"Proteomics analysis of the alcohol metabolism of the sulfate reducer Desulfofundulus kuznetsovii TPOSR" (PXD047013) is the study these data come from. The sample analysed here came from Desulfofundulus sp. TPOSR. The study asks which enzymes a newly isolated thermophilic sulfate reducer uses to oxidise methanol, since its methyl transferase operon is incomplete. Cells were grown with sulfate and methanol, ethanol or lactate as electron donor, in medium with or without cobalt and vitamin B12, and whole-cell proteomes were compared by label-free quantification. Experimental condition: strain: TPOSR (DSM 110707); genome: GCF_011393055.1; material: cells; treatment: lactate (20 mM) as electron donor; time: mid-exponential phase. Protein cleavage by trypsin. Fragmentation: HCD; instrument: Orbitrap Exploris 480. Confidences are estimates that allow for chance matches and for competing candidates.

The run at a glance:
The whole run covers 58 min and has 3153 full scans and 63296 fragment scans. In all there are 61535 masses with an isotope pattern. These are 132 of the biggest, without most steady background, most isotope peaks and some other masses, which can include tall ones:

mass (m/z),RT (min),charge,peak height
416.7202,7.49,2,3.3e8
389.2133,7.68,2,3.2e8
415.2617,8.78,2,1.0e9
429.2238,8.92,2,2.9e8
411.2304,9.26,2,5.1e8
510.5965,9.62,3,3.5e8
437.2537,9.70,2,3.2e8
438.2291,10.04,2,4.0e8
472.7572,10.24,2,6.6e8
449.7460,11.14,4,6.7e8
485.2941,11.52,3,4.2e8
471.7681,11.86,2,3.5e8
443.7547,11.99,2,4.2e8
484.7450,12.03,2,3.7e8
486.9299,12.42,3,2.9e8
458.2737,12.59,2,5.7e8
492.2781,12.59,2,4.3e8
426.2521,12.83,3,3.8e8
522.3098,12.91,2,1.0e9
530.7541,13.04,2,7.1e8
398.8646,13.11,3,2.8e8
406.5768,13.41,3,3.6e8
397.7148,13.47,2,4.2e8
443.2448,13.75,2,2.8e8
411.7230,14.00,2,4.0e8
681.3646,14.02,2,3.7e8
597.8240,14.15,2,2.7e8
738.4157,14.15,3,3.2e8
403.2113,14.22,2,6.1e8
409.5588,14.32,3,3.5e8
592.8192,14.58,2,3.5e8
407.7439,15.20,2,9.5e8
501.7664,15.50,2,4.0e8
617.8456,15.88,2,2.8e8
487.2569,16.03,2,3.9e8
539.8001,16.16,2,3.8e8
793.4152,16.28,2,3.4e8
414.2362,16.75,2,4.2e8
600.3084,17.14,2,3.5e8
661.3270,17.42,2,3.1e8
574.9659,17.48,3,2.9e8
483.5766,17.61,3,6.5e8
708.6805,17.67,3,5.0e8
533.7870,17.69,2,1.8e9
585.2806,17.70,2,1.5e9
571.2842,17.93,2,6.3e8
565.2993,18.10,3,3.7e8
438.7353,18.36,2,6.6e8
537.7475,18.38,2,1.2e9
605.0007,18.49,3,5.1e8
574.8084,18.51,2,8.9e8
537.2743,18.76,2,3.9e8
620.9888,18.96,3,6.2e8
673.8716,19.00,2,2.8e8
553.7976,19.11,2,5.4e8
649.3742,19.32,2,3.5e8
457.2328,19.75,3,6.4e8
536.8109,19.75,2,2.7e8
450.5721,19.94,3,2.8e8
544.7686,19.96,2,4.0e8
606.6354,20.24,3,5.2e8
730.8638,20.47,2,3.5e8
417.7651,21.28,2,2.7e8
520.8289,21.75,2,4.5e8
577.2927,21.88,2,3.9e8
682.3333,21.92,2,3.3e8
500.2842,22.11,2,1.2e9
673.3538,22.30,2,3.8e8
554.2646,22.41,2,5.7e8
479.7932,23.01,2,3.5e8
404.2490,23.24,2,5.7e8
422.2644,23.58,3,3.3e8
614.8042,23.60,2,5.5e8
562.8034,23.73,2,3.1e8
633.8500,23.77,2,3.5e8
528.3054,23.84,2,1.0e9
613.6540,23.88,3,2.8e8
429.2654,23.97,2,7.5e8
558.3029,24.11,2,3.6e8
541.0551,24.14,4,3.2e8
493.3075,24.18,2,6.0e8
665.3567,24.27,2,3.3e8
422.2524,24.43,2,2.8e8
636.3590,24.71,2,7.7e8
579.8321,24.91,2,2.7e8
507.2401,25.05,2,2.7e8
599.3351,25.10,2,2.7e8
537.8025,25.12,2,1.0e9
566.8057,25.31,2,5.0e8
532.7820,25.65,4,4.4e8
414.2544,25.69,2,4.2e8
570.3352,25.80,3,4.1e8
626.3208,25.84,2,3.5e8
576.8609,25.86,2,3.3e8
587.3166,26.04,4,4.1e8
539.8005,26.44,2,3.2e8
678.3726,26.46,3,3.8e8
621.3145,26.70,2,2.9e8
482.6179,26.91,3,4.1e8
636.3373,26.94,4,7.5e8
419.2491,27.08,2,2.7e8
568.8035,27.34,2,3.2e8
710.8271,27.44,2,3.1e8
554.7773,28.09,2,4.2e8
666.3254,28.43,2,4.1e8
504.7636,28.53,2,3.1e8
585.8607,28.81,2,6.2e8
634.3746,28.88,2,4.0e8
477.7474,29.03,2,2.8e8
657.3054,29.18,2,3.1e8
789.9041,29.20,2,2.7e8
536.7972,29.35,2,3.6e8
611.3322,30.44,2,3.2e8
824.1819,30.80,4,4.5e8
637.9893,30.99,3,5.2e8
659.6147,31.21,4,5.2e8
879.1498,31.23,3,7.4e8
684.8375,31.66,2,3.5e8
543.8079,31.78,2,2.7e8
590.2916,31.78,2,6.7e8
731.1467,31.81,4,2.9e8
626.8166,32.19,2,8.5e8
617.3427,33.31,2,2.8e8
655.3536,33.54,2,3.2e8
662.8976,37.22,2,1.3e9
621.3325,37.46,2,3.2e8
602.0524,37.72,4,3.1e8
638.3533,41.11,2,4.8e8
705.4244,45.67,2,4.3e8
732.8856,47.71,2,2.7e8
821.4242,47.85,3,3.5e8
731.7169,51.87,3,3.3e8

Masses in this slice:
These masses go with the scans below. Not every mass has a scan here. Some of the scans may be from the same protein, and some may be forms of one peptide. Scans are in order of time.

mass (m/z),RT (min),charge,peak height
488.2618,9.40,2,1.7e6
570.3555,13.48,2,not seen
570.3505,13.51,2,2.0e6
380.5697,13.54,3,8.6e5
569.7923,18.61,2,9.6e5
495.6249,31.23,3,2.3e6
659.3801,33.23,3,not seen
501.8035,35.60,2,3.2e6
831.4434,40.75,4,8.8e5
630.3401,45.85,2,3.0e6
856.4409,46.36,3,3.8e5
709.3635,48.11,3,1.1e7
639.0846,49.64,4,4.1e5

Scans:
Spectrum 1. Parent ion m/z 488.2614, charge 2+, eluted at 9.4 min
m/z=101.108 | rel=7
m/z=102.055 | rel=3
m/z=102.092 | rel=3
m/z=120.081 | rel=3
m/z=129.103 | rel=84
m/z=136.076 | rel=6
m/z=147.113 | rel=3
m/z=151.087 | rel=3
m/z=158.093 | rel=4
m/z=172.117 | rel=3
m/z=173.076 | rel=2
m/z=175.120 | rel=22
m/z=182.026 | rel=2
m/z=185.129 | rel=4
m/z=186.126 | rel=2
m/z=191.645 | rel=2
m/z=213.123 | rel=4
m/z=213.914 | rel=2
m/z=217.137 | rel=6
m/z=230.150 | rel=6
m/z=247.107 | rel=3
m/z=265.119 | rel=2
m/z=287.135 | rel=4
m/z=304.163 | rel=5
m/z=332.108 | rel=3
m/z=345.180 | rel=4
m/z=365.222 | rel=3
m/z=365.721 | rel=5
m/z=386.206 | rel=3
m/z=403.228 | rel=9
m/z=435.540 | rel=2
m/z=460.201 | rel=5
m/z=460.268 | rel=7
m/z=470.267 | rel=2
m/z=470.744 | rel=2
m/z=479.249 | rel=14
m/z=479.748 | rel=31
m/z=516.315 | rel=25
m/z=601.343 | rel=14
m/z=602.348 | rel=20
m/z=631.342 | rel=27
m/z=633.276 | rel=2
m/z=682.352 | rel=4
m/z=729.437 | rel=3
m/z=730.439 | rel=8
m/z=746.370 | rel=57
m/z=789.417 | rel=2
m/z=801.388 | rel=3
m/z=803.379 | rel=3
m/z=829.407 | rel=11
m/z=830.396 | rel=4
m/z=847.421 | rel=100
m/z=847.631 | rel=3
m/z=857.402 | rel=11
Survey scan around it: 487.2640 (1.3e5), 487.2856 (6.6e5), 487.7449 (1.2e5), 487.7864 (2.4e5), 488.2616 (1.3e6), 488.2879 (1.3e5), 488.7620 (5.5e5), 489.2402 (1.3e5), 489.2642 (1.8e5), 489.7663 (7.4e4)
Fragment assignments: no assignments
First choice: not identified

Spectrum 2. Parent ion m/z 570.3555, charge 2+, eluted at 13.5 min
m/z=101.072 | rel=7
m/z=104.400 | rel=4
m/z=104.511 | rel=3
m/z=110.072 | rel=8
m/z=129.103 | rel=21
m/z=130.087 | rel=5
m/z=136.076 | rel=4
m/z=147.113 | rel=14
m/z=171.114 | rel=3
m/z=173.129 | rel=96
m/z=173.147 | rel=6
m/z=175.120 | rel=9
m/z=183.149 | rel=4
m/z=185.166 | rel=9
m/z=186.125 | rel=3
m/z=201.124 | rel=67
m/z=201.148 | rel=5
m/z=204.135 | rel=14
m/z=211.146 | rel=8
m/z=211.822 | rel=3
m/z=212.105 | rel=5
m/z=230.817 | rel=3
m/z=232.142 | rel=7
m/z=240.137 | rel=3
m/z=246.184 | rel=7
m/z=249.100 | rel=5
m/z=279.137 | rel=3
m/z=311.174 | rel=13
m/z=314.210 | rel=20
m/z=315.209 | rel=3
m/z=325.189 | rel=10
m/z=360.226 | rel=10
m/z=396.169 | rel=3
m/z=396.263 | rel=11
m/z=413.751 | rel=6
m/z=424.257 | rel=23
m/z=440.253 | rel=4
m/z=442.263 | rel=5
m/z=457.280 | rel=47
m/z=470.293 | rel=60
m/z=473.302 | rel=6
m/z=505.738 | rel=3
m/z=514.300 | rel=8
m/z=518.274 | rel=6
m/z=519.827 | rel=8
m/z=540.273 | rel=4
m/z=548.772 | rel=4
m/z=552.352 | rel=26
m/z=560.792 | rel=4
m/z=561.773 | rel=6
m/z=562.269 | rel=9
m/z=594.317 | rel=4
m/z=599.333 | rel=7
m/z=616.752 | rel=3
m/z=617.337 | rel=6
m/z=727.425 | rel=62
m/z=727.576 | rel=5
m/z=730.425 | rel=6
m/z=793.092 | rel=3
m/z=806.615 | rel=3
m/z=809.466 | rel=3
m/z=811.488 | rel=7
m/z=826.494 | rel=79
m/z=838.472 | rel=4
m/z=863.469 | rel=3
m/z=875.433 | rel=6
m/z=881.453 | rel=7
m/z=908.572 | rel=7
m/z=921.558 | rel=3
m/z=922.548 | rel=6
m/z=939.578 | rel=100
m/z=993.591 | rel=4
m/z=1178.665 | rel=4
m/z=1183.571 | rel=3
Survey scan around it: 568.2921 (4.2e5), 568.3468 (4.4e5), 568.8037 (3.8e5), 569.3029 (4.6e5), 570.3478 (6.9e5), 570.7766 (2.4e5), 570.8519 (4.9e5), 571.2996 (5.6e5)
Fragment assignments:
* 939.578 = y9
* 173.129 = a2
* 826.494 = y8
* 201.124 = b2
* 727.425 = y7
* 129.103 = y1-H2O
* 314.210 = b3
* 204.135 = y2
* 147.113 = y1
* 311.174 = PNV internal
* 519.827 = y10++
* 514.300 = y5
* 922.548 = y9-NH3
* 413.751 = y8++
* 212.105 = PN internal
* 130.087 = y1-NH3
* 993.591 = b10
* 809.466 = y8-NH3
* 186.125 = y2-H2O
First choice: TVIVGRPNVGK (very likely)

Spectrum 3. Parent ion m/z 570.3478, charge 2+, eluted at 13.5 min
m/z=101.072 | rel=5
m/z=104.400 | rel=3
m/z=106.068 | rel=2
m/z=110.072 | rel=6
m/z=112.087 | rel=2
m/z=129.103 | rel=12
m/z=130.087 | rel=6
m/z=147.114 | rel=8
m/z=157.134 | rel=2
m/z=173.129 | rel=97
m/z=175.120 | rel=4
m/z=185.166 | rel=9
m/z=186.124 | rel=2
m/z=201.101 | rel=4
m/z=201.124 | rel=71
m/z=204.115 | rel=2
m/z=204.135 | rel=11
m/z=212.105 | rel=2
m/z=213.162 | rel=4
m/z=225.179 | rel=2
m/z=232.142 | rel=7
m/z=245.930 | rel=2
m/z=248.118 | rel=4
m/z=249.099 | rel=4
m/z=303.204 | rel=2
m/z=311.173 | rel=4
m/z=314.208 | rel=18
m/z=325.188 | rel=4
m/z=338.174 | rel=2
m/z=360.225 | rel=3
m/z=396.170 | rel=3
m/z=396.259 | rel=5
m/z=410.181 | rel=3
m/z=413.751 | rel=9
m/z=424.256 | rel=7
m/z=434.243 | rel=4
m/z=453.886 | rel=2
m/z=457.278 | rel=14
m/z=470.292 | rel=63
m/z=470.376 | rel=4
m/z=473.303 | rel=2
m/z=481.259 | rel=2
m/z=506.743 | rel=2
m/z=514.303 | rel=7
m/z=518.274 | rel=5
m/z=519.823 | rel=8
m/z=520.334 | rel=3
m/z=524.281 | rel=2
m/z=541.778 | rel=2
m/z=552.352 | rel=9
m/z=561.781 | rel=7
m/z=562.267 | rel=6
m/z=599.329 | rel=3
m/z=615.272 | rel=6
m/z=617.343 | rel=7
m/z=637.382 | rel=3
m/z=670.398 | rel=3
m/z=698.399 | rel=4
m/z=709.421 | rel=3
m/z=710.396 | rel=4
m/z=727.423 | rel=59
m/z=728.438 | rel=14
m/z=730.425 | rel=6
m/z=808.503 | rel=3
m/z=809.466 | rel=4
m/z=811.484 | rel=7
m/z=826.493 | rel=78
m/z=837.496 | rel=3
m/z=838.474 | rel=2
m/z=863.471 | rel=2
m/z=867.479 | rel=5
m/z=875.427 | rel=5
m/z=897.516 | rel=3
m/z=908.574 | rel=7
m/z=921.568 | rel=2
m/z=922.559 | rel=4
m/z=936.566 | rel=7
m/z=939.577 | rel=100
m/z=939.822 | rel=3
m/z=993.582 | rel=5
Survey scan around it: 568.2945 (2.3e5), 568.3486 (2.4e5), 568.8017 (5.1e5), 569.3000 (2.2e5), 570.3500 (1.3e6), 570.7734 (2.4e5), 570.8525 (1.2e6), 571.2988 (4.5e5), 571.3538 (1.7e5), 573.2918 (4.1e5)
Same precursor as scan 2 and at about the same time. Shared peaks include scan 2's y1, y2, y5, y7, y8, y8++, y9 and y10++.
Fragment assignments:
* 939.577 = y9
* 173.129 = a2
* 826.493 = y8
* 201.124 = b2
* 727.423 = y7
* 314.208 = b3
* 129.103 = y1-H2O
* 204.135 = y2
* 413.751 = y8++
* 185.166 = VI-CO internal
* 519.823 = y10++
* 147.114 = y1
* 908.574 = a9
* 514.303 = y5
* 936.566 = b9
* 130.087 = y1-NH3
* 993.582 = b10
* 213.162 = VI internal
* 710.396 = y7-NH3
* 809.466 = y8-NH3
* 922.559 = y9-NH3
* 311.173 = PNV internal
* 670.398 = y6
* 837.496 = b8
* 303.204 = y3
* 212.105 = PN internal
* 112.087 = imm R-NH3
* 186.124 = y2-H2O
First choice: TVIVGRPNVGK (very likely)

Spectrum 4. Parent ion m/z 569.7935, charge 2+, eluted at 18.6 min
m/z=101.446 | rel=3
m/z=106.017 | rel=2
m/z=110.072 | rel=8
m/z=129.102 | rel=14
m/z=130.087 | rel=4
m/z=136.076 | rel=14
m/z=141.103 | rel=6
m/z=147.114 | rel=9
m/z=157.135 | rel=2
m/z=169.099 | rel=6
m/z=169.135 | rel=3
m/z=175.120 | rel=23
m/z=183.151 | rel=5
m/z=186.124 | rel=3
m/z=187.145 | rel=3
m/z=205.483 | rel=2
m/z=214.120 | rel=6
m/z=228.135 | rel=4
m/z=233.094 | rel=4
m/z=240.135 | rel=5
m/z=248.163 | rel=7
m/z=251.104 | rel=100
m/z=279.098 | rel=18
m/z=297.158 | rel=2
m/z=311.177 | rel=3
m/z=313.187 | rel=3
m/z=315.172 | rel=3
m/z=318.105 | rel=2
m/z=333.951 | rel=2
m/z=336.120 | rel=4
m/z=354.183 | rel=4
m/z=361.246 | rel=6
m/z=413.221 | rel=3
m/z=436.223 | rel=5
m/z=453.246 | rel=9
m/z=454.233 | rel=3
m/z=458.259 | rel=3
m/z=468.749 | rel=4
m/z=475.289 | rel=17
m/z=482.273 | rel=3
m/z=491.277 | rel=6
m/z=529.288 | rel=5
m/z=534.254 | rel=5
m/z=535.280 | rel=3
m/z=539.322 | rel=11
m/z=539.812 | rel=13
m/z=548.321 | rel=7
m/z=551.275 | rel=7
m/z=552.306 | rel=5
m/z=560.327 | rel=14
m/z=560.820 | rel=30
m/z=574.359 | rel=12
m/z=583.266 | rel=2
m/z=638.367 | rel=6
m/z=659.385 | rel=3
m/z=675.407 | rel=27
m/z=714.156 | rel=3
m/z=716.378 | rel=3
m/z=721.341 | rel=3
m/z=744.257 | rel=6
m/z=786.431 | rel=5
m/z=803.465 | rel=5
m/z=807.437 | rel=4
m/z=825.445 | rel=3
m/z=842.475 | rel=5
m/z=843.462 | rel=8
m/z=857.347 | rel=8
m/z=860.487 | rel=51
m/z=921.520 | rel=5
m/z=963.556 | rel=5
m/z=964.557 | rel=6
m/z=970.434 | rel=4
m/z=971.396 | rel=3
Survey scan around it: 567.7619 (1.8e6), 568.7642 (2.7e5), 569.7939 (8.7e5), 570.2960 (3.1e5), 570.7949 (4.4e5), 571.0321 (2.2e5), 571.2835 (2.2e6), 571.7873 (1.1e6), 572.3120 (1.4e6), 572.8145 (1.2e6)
Fragment assignments:
* 251.104 = a2
* 860.487 = y8
* 675.407 = y6
* 279.098 = b2
* 475.289 = y4
* 136.076 = imm Y
* 129.102 = y1-H2O
* 574.359 = y5
* 147.114 = y1
* 843.462 = y8-NH3
* 248.163 = y2
* 214.120 = VN internal
* 361.246 = y3
* 803.465 = y7
* 842.475 = y8-H2O
* 130.087 = y1-NH3
* 336.120 = b3
* 228.135 = NL internal
* 458.259 = y4-NH3
* 186.124 = VN-CO internal
First choice: DYGQTVNLTK (near certain)

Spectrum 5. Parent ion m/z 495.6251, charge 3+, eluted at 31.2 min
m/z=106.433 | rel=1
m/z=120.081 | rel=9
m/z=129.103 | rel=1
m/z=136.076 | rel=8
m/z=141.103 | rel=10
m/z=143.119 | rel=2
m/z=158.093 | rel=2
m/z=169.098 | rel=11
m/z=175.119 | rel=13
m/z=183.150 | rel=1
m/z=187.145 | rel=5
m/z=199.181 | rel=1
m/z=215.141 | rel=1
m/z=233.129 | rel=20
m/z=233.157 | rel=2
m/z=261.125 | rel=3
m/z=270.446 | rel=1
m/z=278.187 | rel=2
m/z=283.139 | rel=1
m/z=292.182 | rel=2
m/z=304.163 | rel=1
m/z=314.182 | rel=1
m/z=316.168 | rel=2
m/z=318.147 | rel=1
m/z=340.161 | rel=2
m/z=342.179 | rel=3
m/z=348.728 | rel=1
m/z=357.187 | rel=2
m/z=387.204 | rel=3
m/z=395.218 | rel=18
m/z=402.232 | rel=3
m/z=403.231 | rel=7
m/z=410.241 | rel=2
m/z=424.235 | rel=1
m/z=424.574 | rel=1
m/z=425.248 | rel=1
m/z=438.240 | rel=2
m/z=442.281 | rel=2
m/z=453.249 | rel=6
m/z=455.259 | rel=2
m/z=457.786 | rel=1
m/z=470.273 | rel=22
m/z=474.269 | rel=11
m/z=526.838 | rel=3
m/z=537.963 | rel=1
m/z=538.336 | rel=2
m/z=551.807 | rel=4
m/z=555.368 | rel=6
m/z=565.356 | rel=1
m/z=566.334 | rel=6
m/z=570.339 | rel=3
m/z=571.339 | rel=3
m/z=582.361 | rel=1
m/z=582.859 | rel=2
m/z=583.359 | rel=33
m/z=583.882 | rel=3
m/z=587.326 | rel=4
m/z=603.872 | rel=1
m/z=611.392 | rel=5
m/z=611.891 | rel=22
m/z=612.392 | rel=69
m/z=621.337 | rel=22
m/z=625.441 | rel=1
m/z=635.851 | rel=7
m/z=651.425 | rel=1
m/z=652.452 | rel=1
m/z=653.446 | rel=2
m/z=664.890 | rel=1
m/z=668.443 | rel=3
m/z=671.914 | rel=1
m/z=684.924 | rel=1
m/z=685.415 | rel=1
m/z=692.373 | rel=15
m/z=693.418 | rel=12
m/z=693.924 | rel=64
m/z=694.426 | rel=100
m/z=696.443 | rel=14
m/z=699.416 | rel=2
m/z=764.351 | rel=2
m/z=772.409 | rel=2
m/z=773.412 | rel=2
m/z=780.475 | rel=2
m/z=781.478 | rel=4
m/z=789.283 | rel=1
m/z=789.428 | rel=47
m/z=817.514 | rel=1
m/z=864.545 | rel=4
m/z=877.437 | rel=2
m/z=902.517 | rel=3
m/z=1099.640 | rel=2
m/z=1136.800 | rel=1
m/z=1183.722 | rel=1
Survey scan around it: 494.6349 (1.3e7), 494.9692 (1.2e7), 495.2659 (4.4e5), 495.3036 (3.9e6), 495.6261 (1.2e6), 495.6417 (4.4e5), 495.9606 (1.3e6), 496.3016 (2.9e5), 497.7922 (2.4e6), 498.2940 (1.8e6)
Fragment assignments:
* 789.428 = y7
* 583.359 = b6
* 470.273 = b5
* 621.337 = y5
* 395.218 = y7++
* 692.373 = y6
* 696.443 = b7
* 175.119 = y1
* 474.269 = y4
* 169.098 = b2-NH3
* 120.081 = imm F
* 403.231 = y3
* 566.334 = b6-NH3
* 453.249 = b5-NH3
* 668.443 = a7
* 387.204 = PAFA internal
* 342.179 = GGNL internal
* 902.517 = y8
* 442.281 = a5
* 316.168 = PAF internal
* 158.093 = y1-NH3
* 357.187 = b4
* 292.182 = b6++
* 340.161 = b4-NH3
* 772.409 = y7-NH3
* 304.163 = y2
* 348.728 = b7++
First choice: KGGNLIIPAFAVER (near certain)

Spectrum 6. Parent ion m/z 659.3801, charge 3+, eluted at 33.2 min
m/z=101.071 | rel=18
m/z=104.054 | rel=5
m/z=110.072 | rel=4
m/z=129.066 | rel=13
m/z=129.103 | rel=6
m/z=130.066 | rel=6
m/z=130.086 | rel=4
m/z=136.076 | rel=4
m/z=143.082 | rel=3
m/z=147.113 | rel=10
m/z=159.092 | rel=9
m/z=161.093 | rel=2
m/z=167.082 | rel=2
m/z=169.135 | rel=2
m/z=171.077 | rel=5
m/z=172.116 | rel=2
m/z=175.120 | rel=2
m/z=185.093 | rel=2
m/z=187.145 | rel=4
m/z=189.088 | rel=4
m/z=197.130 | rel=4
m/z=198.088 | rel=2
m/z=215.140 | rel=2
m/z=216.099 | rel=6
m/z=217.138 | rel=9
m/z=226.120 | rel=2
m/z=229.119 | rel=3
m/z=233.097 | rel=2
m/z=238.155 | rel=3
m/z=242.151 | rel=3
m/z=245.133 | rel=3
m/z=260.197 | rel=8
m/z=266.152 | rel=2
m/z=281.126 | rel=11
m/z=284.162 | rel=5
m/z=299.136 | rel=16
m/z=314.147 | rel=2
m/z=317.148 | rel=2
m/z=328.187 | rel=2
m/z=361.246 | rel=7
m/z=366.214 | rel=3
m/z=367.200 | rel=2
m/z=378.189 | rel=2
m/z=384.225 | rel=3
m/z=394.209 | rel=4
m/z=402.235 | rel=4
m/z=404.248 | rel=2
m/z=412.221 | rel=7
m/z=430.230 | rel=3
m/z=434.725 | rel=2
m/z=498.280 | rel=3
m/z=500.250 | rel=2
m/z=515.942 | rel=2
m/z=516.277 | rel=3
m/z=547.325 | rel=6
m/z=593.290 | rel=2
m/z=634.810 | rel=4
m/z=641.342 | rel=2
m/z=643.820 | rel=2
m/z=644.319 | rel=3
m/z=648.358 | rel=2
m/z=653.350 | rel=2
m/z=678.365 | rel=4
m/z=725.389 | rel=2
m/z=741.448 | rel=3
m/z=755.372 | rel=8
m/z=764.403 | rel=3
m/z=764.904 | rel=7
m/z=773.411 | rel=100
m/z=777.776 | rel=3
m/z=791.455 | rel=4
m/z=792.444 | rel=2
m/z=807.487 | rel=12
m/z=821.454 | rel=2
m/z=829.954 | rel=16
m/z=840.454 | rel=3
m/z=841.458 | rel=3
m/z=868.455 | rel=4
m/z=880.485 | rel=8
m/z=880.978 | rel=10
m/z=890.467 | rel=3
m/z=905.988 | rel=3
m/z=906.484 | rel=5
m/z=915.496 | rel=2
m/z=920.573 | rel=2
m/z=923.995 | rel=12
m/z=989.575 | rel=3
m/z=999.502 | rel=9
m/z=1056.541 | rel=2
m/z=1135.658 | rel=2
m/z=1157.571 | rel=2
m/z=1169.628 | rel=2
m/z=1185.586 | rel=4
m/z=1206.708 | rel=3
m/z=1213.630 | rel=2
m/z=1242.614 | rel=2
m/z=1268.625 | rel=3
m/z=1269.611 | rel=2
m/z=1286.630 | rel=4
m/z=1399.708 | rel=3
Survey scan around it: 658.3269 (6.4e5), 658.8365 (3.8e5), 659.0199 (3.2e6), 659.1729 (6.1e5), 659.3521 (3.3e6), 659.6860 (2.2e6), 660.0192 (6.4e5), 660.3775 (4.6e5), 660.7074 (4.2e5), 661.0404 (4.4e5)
Fragment assignments:
* 101.071 = imm Q
* 807.487 = y7
* 217.138 = a2
* 104.054 = imm M
* 110.072 = imm H
* 245.133 = b2
* 841.458 = b9
* 1206.708 = y11
* 498.280 = y4
* 1135.658 = y10
* 653.350 = b7-H2O
* 404.248 = y7++
* 1056.541 = b11
* 1169.628 = b12
* 920.573 = y8
* 175.120 = y1
First choice: MILGGQAVASQLPLVSHVR (very likely)

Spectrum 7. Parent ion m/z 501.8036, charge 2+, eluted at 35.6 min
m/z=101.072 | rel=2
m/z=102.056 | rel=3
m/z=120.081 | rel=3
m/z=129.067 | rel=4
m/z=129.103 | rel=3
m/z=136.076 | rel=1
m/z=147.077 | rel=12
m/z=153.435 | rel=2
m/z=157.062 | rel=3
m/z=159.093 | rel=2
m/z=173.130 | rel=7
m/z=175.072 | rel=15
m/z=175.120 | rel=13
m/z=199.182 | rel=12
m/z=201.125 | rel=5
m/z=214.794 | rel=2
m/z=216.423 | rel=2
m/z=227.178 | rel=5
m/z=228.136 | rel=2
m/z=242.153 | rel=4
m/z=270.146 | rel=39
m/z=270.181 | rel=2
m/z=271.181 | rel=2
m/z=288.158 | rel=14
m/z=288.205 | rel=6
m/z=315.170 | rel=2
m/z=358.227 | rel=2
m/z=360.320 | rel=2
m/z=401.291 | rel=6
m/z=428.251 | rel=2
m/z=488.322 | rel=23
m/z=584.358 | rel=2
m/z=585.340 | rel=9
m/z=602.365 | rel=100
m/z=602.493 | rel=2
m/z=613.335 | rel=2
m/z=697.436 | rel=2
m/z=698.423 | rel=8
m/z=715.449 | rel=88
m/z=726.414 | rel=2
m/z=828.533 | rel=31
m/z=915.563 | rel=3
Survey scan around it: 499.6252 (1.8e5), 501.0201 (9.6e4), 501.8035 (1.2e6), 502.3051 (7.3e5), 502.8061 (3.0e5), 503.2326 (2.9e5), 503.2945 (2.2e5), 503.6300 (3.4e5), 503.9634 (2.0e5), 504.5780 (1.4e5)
Fragment assignments:
* 602.365 = y5
* 715.449 = y6
* 270.146 = b3-H2O
* 828.533 = y7
* 488.322 = y4
* 175.072 = b2
* 288.158 = b3
* 175.120 = y1
* 199.182 = LL-CO internal
* 147.077 = a2
* 585.340 = y5-NH3
* 698.423 = y6-NH3
* 173.130 = SL-CO internal
* 401.291 = y3
* 288.205 = y2
* 201.125 = SL internal
* 227.178 = LL internal
* 915.563 = y8
* 157.062 = b2-H2O
* 358.227 = y6++
* 428.251 = SLLN internal
* 584.358 = y5-H2O
* 697.436 = y6-H2O
* 228.136 = LN internal
* 271.181 = y2-NH3
* 315.170 = LNS internal
First choice: SSLLNSLLR (near certain)

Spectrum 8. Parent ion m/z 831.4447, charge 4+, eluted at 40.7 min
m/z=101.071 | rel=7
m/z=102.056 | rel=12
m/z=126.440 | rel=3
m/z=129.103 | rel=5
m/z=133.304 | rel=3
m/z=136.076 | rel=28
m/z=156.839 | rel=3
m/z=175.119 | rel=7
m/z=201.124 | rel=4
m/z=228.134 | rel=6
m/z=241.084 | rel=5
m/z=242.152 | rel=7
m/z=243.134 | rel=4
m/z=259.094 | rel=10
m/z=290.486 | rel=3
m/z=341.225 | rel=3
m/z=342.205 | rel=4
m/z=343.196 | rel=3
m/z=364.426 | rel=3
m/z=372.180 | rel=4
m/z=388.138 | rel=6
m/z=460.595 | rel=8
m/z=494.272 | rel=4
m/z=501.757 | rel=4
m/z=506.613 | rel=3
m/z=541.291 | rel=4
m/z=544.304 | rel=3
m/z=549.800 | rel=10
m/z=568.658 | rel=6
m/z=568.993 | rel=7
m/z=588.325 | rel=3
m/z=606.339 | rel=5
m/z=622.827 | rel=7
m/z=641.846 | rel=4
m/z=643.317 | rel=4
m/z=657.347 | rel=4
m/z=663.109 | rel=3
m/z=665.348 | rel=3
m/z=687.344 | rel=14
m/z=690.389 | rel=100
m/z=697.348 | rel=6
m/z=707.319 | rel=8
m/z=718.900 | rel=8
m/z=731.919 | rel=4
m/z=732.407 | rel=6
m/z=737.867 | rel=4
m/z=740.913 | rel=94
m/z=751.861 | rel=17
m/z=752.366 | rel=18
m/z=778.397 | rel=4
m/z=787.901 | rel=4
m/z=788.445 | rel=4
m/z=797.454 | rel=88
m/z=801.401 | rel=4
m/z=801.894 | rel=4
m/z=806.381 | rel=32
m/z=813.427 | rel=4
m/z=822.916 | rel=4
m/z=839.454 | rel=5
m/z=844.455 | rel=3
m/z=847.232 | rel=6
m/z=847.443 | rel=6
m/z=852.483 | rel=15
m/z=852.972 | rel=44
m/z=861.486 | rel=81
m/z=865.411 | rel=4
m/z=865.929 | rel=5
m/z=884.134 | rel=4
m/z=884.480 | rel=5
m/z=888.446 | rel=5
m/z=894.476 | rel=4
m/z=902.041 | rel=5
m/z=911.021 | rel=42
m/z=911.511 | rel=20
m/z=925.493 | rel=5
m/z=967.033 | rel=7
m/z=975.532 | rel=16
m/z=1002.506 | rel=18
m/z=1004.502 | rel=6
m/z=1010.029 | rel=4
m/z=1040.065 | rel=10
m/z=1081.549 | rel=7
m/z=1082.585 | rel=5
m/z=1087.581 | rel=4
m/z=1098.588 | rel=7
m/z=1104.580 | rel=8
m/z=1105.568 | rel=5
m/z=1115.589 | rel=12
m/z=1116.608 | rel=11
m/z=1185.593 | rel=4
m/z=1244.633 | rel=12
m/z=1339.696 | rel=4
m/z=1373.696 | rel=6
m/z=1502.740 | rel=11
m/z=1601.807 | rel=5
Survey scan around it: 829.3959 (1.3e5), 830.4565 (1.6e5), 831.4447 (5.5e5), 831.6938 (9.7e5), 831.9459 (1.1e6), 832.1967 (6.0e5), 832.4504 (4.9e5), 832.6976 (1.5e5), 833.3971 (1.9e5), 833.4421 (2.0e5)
Fragment assignments:
* 690.389 = y12++
* 740.913 = y13++
* 797.454 = y14++
* 861.486 = y15++
* 852.972 = y15-NH3++
* 911.021 = y16++
* 806.381 = b7
* 136.076 = imm Y
* 752.366 = b13++ iso1
* 1002.506 = b9
* 751.861 = b13++
* 975.532 = y17++
* 852.483 = y15-H2O++
* 687.344 = b12++
* 102.056 = imm E
* 1244.633 = b11
* 1115.589 = b10
* 1502.740 = b13
* 1040.065 = y18++
* 549.800 = y9++
* 259.094 = EE internal
* 707.319 = b6
* 460.595 = y12+++
* 1104.580 = y19++
* 622.827 = b11++
* 1098.588 = y9
* 101.071 = imm Q
* 967.033 = y17-NH3++
* 242.152 = QL internal
* 1081.549 = y9-NH3
* 175.119 = y1
* 732.407 = y13-NH3++
* 388.138 = EEE internal
* 1373.696 = b12
* 228.134 = VQ internal
* 606.339 = y10++
* 241.084 = EE-H2O internal
* 1601.807 = b14
* 243.134 = LE internal
* 865.411 = b15++
* 541.291 = y9-NH3++
* 494.272 = y13+++
* 372.180 = LEE internal
* 801.401 = b14++
* 788.445 = y14-H2O++
* 342.205 = VLE internal
* 501.757 = b9++
* 343.196 = QLT internal
First choice: YGYSVHVPVLEEEVQLTPALPVGE[Methyl]EELRR (long shot); else YGYSVHVPVLEEEVQLTPALPVGEE[Methyl]ELRR (long shot); else YGYSVHVPVLEEEVQLTPALPVGEEE[Methyl]LRR (long shot); else YGYSVHVPVLEEEVQLTPALPVGEEELR[Methyl]R (long shot)
Localization is not certain.

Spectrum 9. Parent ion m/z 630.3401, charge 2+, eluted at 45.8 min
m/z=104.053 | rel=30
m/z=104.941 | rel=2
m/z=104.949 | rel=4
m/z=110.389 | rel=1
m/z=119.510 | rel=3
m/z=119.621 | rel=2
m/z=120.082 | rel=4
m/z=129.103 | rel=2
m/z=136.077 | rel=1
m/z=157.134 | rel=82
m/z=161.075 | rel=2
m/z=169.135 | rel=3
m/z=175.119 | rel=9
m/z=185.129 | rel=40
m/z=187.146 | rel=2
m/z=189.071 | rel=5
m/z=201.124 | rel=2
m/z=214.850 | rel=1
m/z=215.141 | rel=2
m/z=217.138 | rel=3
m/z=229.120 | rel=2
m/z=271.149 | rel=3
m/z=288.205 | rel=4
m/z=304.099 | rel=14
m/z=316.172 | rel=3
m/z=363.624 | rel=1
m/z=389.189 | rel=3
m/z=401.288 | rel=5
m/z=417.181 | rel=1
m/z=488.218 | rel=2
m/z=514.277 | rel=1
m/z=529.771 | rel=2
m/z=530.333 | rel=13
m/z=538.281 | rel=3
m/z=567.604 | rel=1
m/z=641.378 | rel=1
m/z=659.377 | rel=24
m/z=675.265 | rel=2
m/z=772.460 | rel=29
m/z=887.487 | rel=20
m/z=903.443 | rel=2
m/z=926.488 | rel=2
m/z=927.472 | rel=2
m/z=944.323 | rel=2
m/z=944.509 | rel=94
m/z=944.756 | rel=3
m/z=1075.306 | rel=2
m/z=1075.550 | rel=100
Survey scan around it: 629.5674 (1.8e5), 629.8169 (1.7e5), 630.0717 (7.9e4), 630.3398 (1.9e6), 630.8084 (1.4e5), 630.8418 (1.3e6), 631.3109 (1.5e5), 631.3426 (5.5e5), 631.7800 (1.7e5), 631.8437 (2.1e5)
Fragment assignments:
* 1075.550 = y9
* 944.509 = y8
* 157.134 = a2
* 185.129 = b2
* 104.053 = imm M
* 772.460 = y6
* 659.377 = y5
* 887.487 = y7
* 304.099 = MGD internal
* 530.333 = y4
* 175.119 = y1
* 401.288 = y3
* 189.071 = MG internal
* 288.205 = y2
* 316.172 = b3
* 538.281 = y9++
* 488.218 = b5
* 529.771 = y9-NH3++
* 229.120 = DL internal
* 201.124 = DL-CO internal
* 161.075 = MG-CO internal
* 417.181 = IMGD internal
First choice: AIMGDLEELLR (near certain)

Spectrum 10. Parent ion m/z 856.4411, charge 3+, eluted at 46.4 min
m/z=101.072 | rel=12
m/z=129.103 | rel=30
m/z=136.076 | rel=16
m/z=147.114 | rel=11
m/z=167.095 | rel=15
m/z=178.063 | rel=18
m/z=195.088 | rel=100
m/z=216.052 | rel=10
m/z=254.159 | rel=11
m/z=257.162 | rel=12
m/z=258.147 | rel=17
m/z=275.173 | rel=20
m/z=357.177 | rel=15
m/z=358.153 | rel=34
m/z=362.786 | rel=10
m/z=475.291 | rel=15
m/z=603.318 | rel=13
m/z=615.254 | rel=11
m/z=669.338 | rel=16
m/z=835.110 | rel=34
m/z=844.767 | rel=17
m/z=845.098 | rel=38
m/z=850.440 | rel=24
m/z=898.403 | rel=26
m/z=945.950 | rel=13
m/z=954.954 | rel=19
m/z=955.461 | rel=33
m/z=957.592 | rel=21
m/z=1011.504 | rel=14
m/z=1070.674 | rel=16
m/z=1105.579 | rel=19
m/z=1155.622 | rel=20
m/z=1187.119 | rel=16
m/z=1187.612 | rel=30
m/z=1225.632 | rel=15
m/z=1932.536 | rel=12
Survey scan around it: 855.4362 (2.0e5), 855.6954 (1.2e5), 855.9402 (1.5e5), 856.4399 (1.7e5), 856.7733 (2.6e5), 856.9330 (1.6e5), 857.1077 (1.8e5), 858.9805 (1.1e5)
Fragment assignments:
* 195.088 = b2
* 835.110 = precursor-CH4SO+++
* 358.153 = b3
* 955.461 = b16++ iso1
* 129.103 = y1-H2O
* 1187.612 = y20++ iso1
* 898.403 = b15++
* 850.440 = precursor-H2O+++
* 275.173 = y2
* 1105.579 = y19++
* 954.954 = b16++
* 258.147 = y2-NH3
* 1070.674 = y10
* 136.076 = imm Y
* 1187.119 = y20++
* 475.291 = y4
* 167.095 = a2
* 357.177 = QLD internal
* 1011.504 = b17++
* 945.950 = b16-H2O++
* 101.072 = imm Q
* 257.162 = y2-H2O
* 147.114 = y1
* 615.254 = b5
First choice: GHYQEIM[Oxidation]EQLDHLNALLASIQK (very likely)

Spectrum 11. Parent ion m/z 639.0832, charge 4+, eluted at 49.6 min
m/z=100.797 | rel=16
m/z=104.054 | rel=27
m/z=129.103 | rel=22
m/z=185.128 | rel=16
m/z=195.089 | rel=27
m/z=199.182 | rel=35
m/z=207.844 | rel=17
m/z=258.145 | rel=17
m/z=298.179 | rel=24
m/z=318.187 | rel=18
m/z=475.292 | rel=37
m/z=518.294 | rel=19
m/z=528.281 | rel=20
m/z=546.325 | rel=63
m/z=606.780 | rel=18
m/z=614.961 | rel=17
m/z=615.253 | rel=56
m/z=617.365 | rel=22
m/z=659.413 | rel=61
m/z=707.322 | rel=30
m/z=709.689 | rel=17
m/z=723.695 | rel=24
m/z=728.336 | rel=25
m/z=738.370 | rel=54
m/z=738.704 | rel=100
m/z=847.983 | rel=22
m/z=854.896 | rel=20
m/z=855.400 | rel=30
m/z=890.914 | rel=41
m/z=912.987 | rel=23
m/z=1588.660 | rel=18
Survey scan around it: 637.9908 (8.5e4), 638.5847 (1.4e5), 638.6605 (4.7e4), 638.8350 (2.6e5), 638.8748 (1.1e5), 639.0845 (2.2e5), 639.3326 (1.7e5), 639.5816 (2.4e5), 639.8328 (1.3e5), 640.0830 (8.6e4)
Fragment assignments:
* 546.325 = y5
* 659.413 = y6
* 615.253 = b5
* 475.292 = y4
* 855.400 = b14++ iso1
* 195.089 = b2
* 104.054 = imm M
* 728.336 = b6
* 129.103 = y1-H2O
* 854.896 = b14++
* 606.780 = b10-NH3++
* 258.145 = y2-NH3
First choice: GHYQEIMEQLDHLNALLASIQK as its M+2 isotope (toss-up); else GHYQEIMEQLDHLN[Deamidated]ALLASIQK as its M+1 isotope (long shot); else GHYQEIMEQ[Deamidated]LDHLNALLASIQK as its M+1 isotope (long shot)
The 1 Da shift has two readings: isotope or deamidation.

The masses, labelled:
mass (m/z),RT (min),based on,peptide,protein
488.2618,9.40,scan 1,unassigned,-
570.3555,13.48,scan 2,TVIVGRPNVGK,mnmE
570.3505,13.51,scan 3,TVIVGRPNVGK,mnmE
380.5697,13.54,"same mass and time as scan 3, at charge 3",TVIVGRPNVGK,mnmE
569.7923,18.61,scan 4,DYGQTVNLTK,Metallo-beta-lactamase family protein (A0A1M6CFG6)
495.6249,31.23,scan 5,KGGNLIIPAFAVER,Metallo-beta-lactamase family protein (A0A1M6CFG6)
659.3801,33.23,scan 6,MILGGQAVASQLPLVSHVR,mnmE
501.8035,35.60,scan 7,SSLLNSLLR,mnmE
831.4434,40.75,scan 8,YGYSVHVPVLEEEVQLTPALPVGE[Methyl]EELRR (only a guess),"Metallo-beta-lactamase family protein (A0A1M6CFG6), if the peptide is right"
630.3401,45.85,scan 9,AIMGDLEELLR,mnmE
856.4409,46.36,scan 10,GHYQEIM[Oxidation]EQLDHLNALLASIQK,Metallo-beta-lactamase family protein (A0A1M6CFG6)
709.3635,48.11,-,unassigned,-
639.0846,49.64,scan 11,GHYQEIMEQLDHLNALLASIQK as its M+2 isotope (uncertain),Metallo-beta-lactamase family protein (A0A1M6CFG6)

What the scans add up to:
- Scans 2, 3, 6, 7 and 9: 4 peptides of tRNA modification GTPase MnmE (mnmE, A0A1M6D2D5, Desulfofundulus thermosubterraneus). These scans cover residues 201-211, 225-244 and 380-398 of its 461 residues.
- Scans 4, 5, 10 and 11: 3 peptides of Metallo-beta-lactamase family protein (SAMN02745219_00658, A0A1M6CFG6, Desulfofundulus thermosubterraneus). These scans cover residues 142-151, 239-252 and 496-517 of its 520 residues. Scan 8 may belong here too.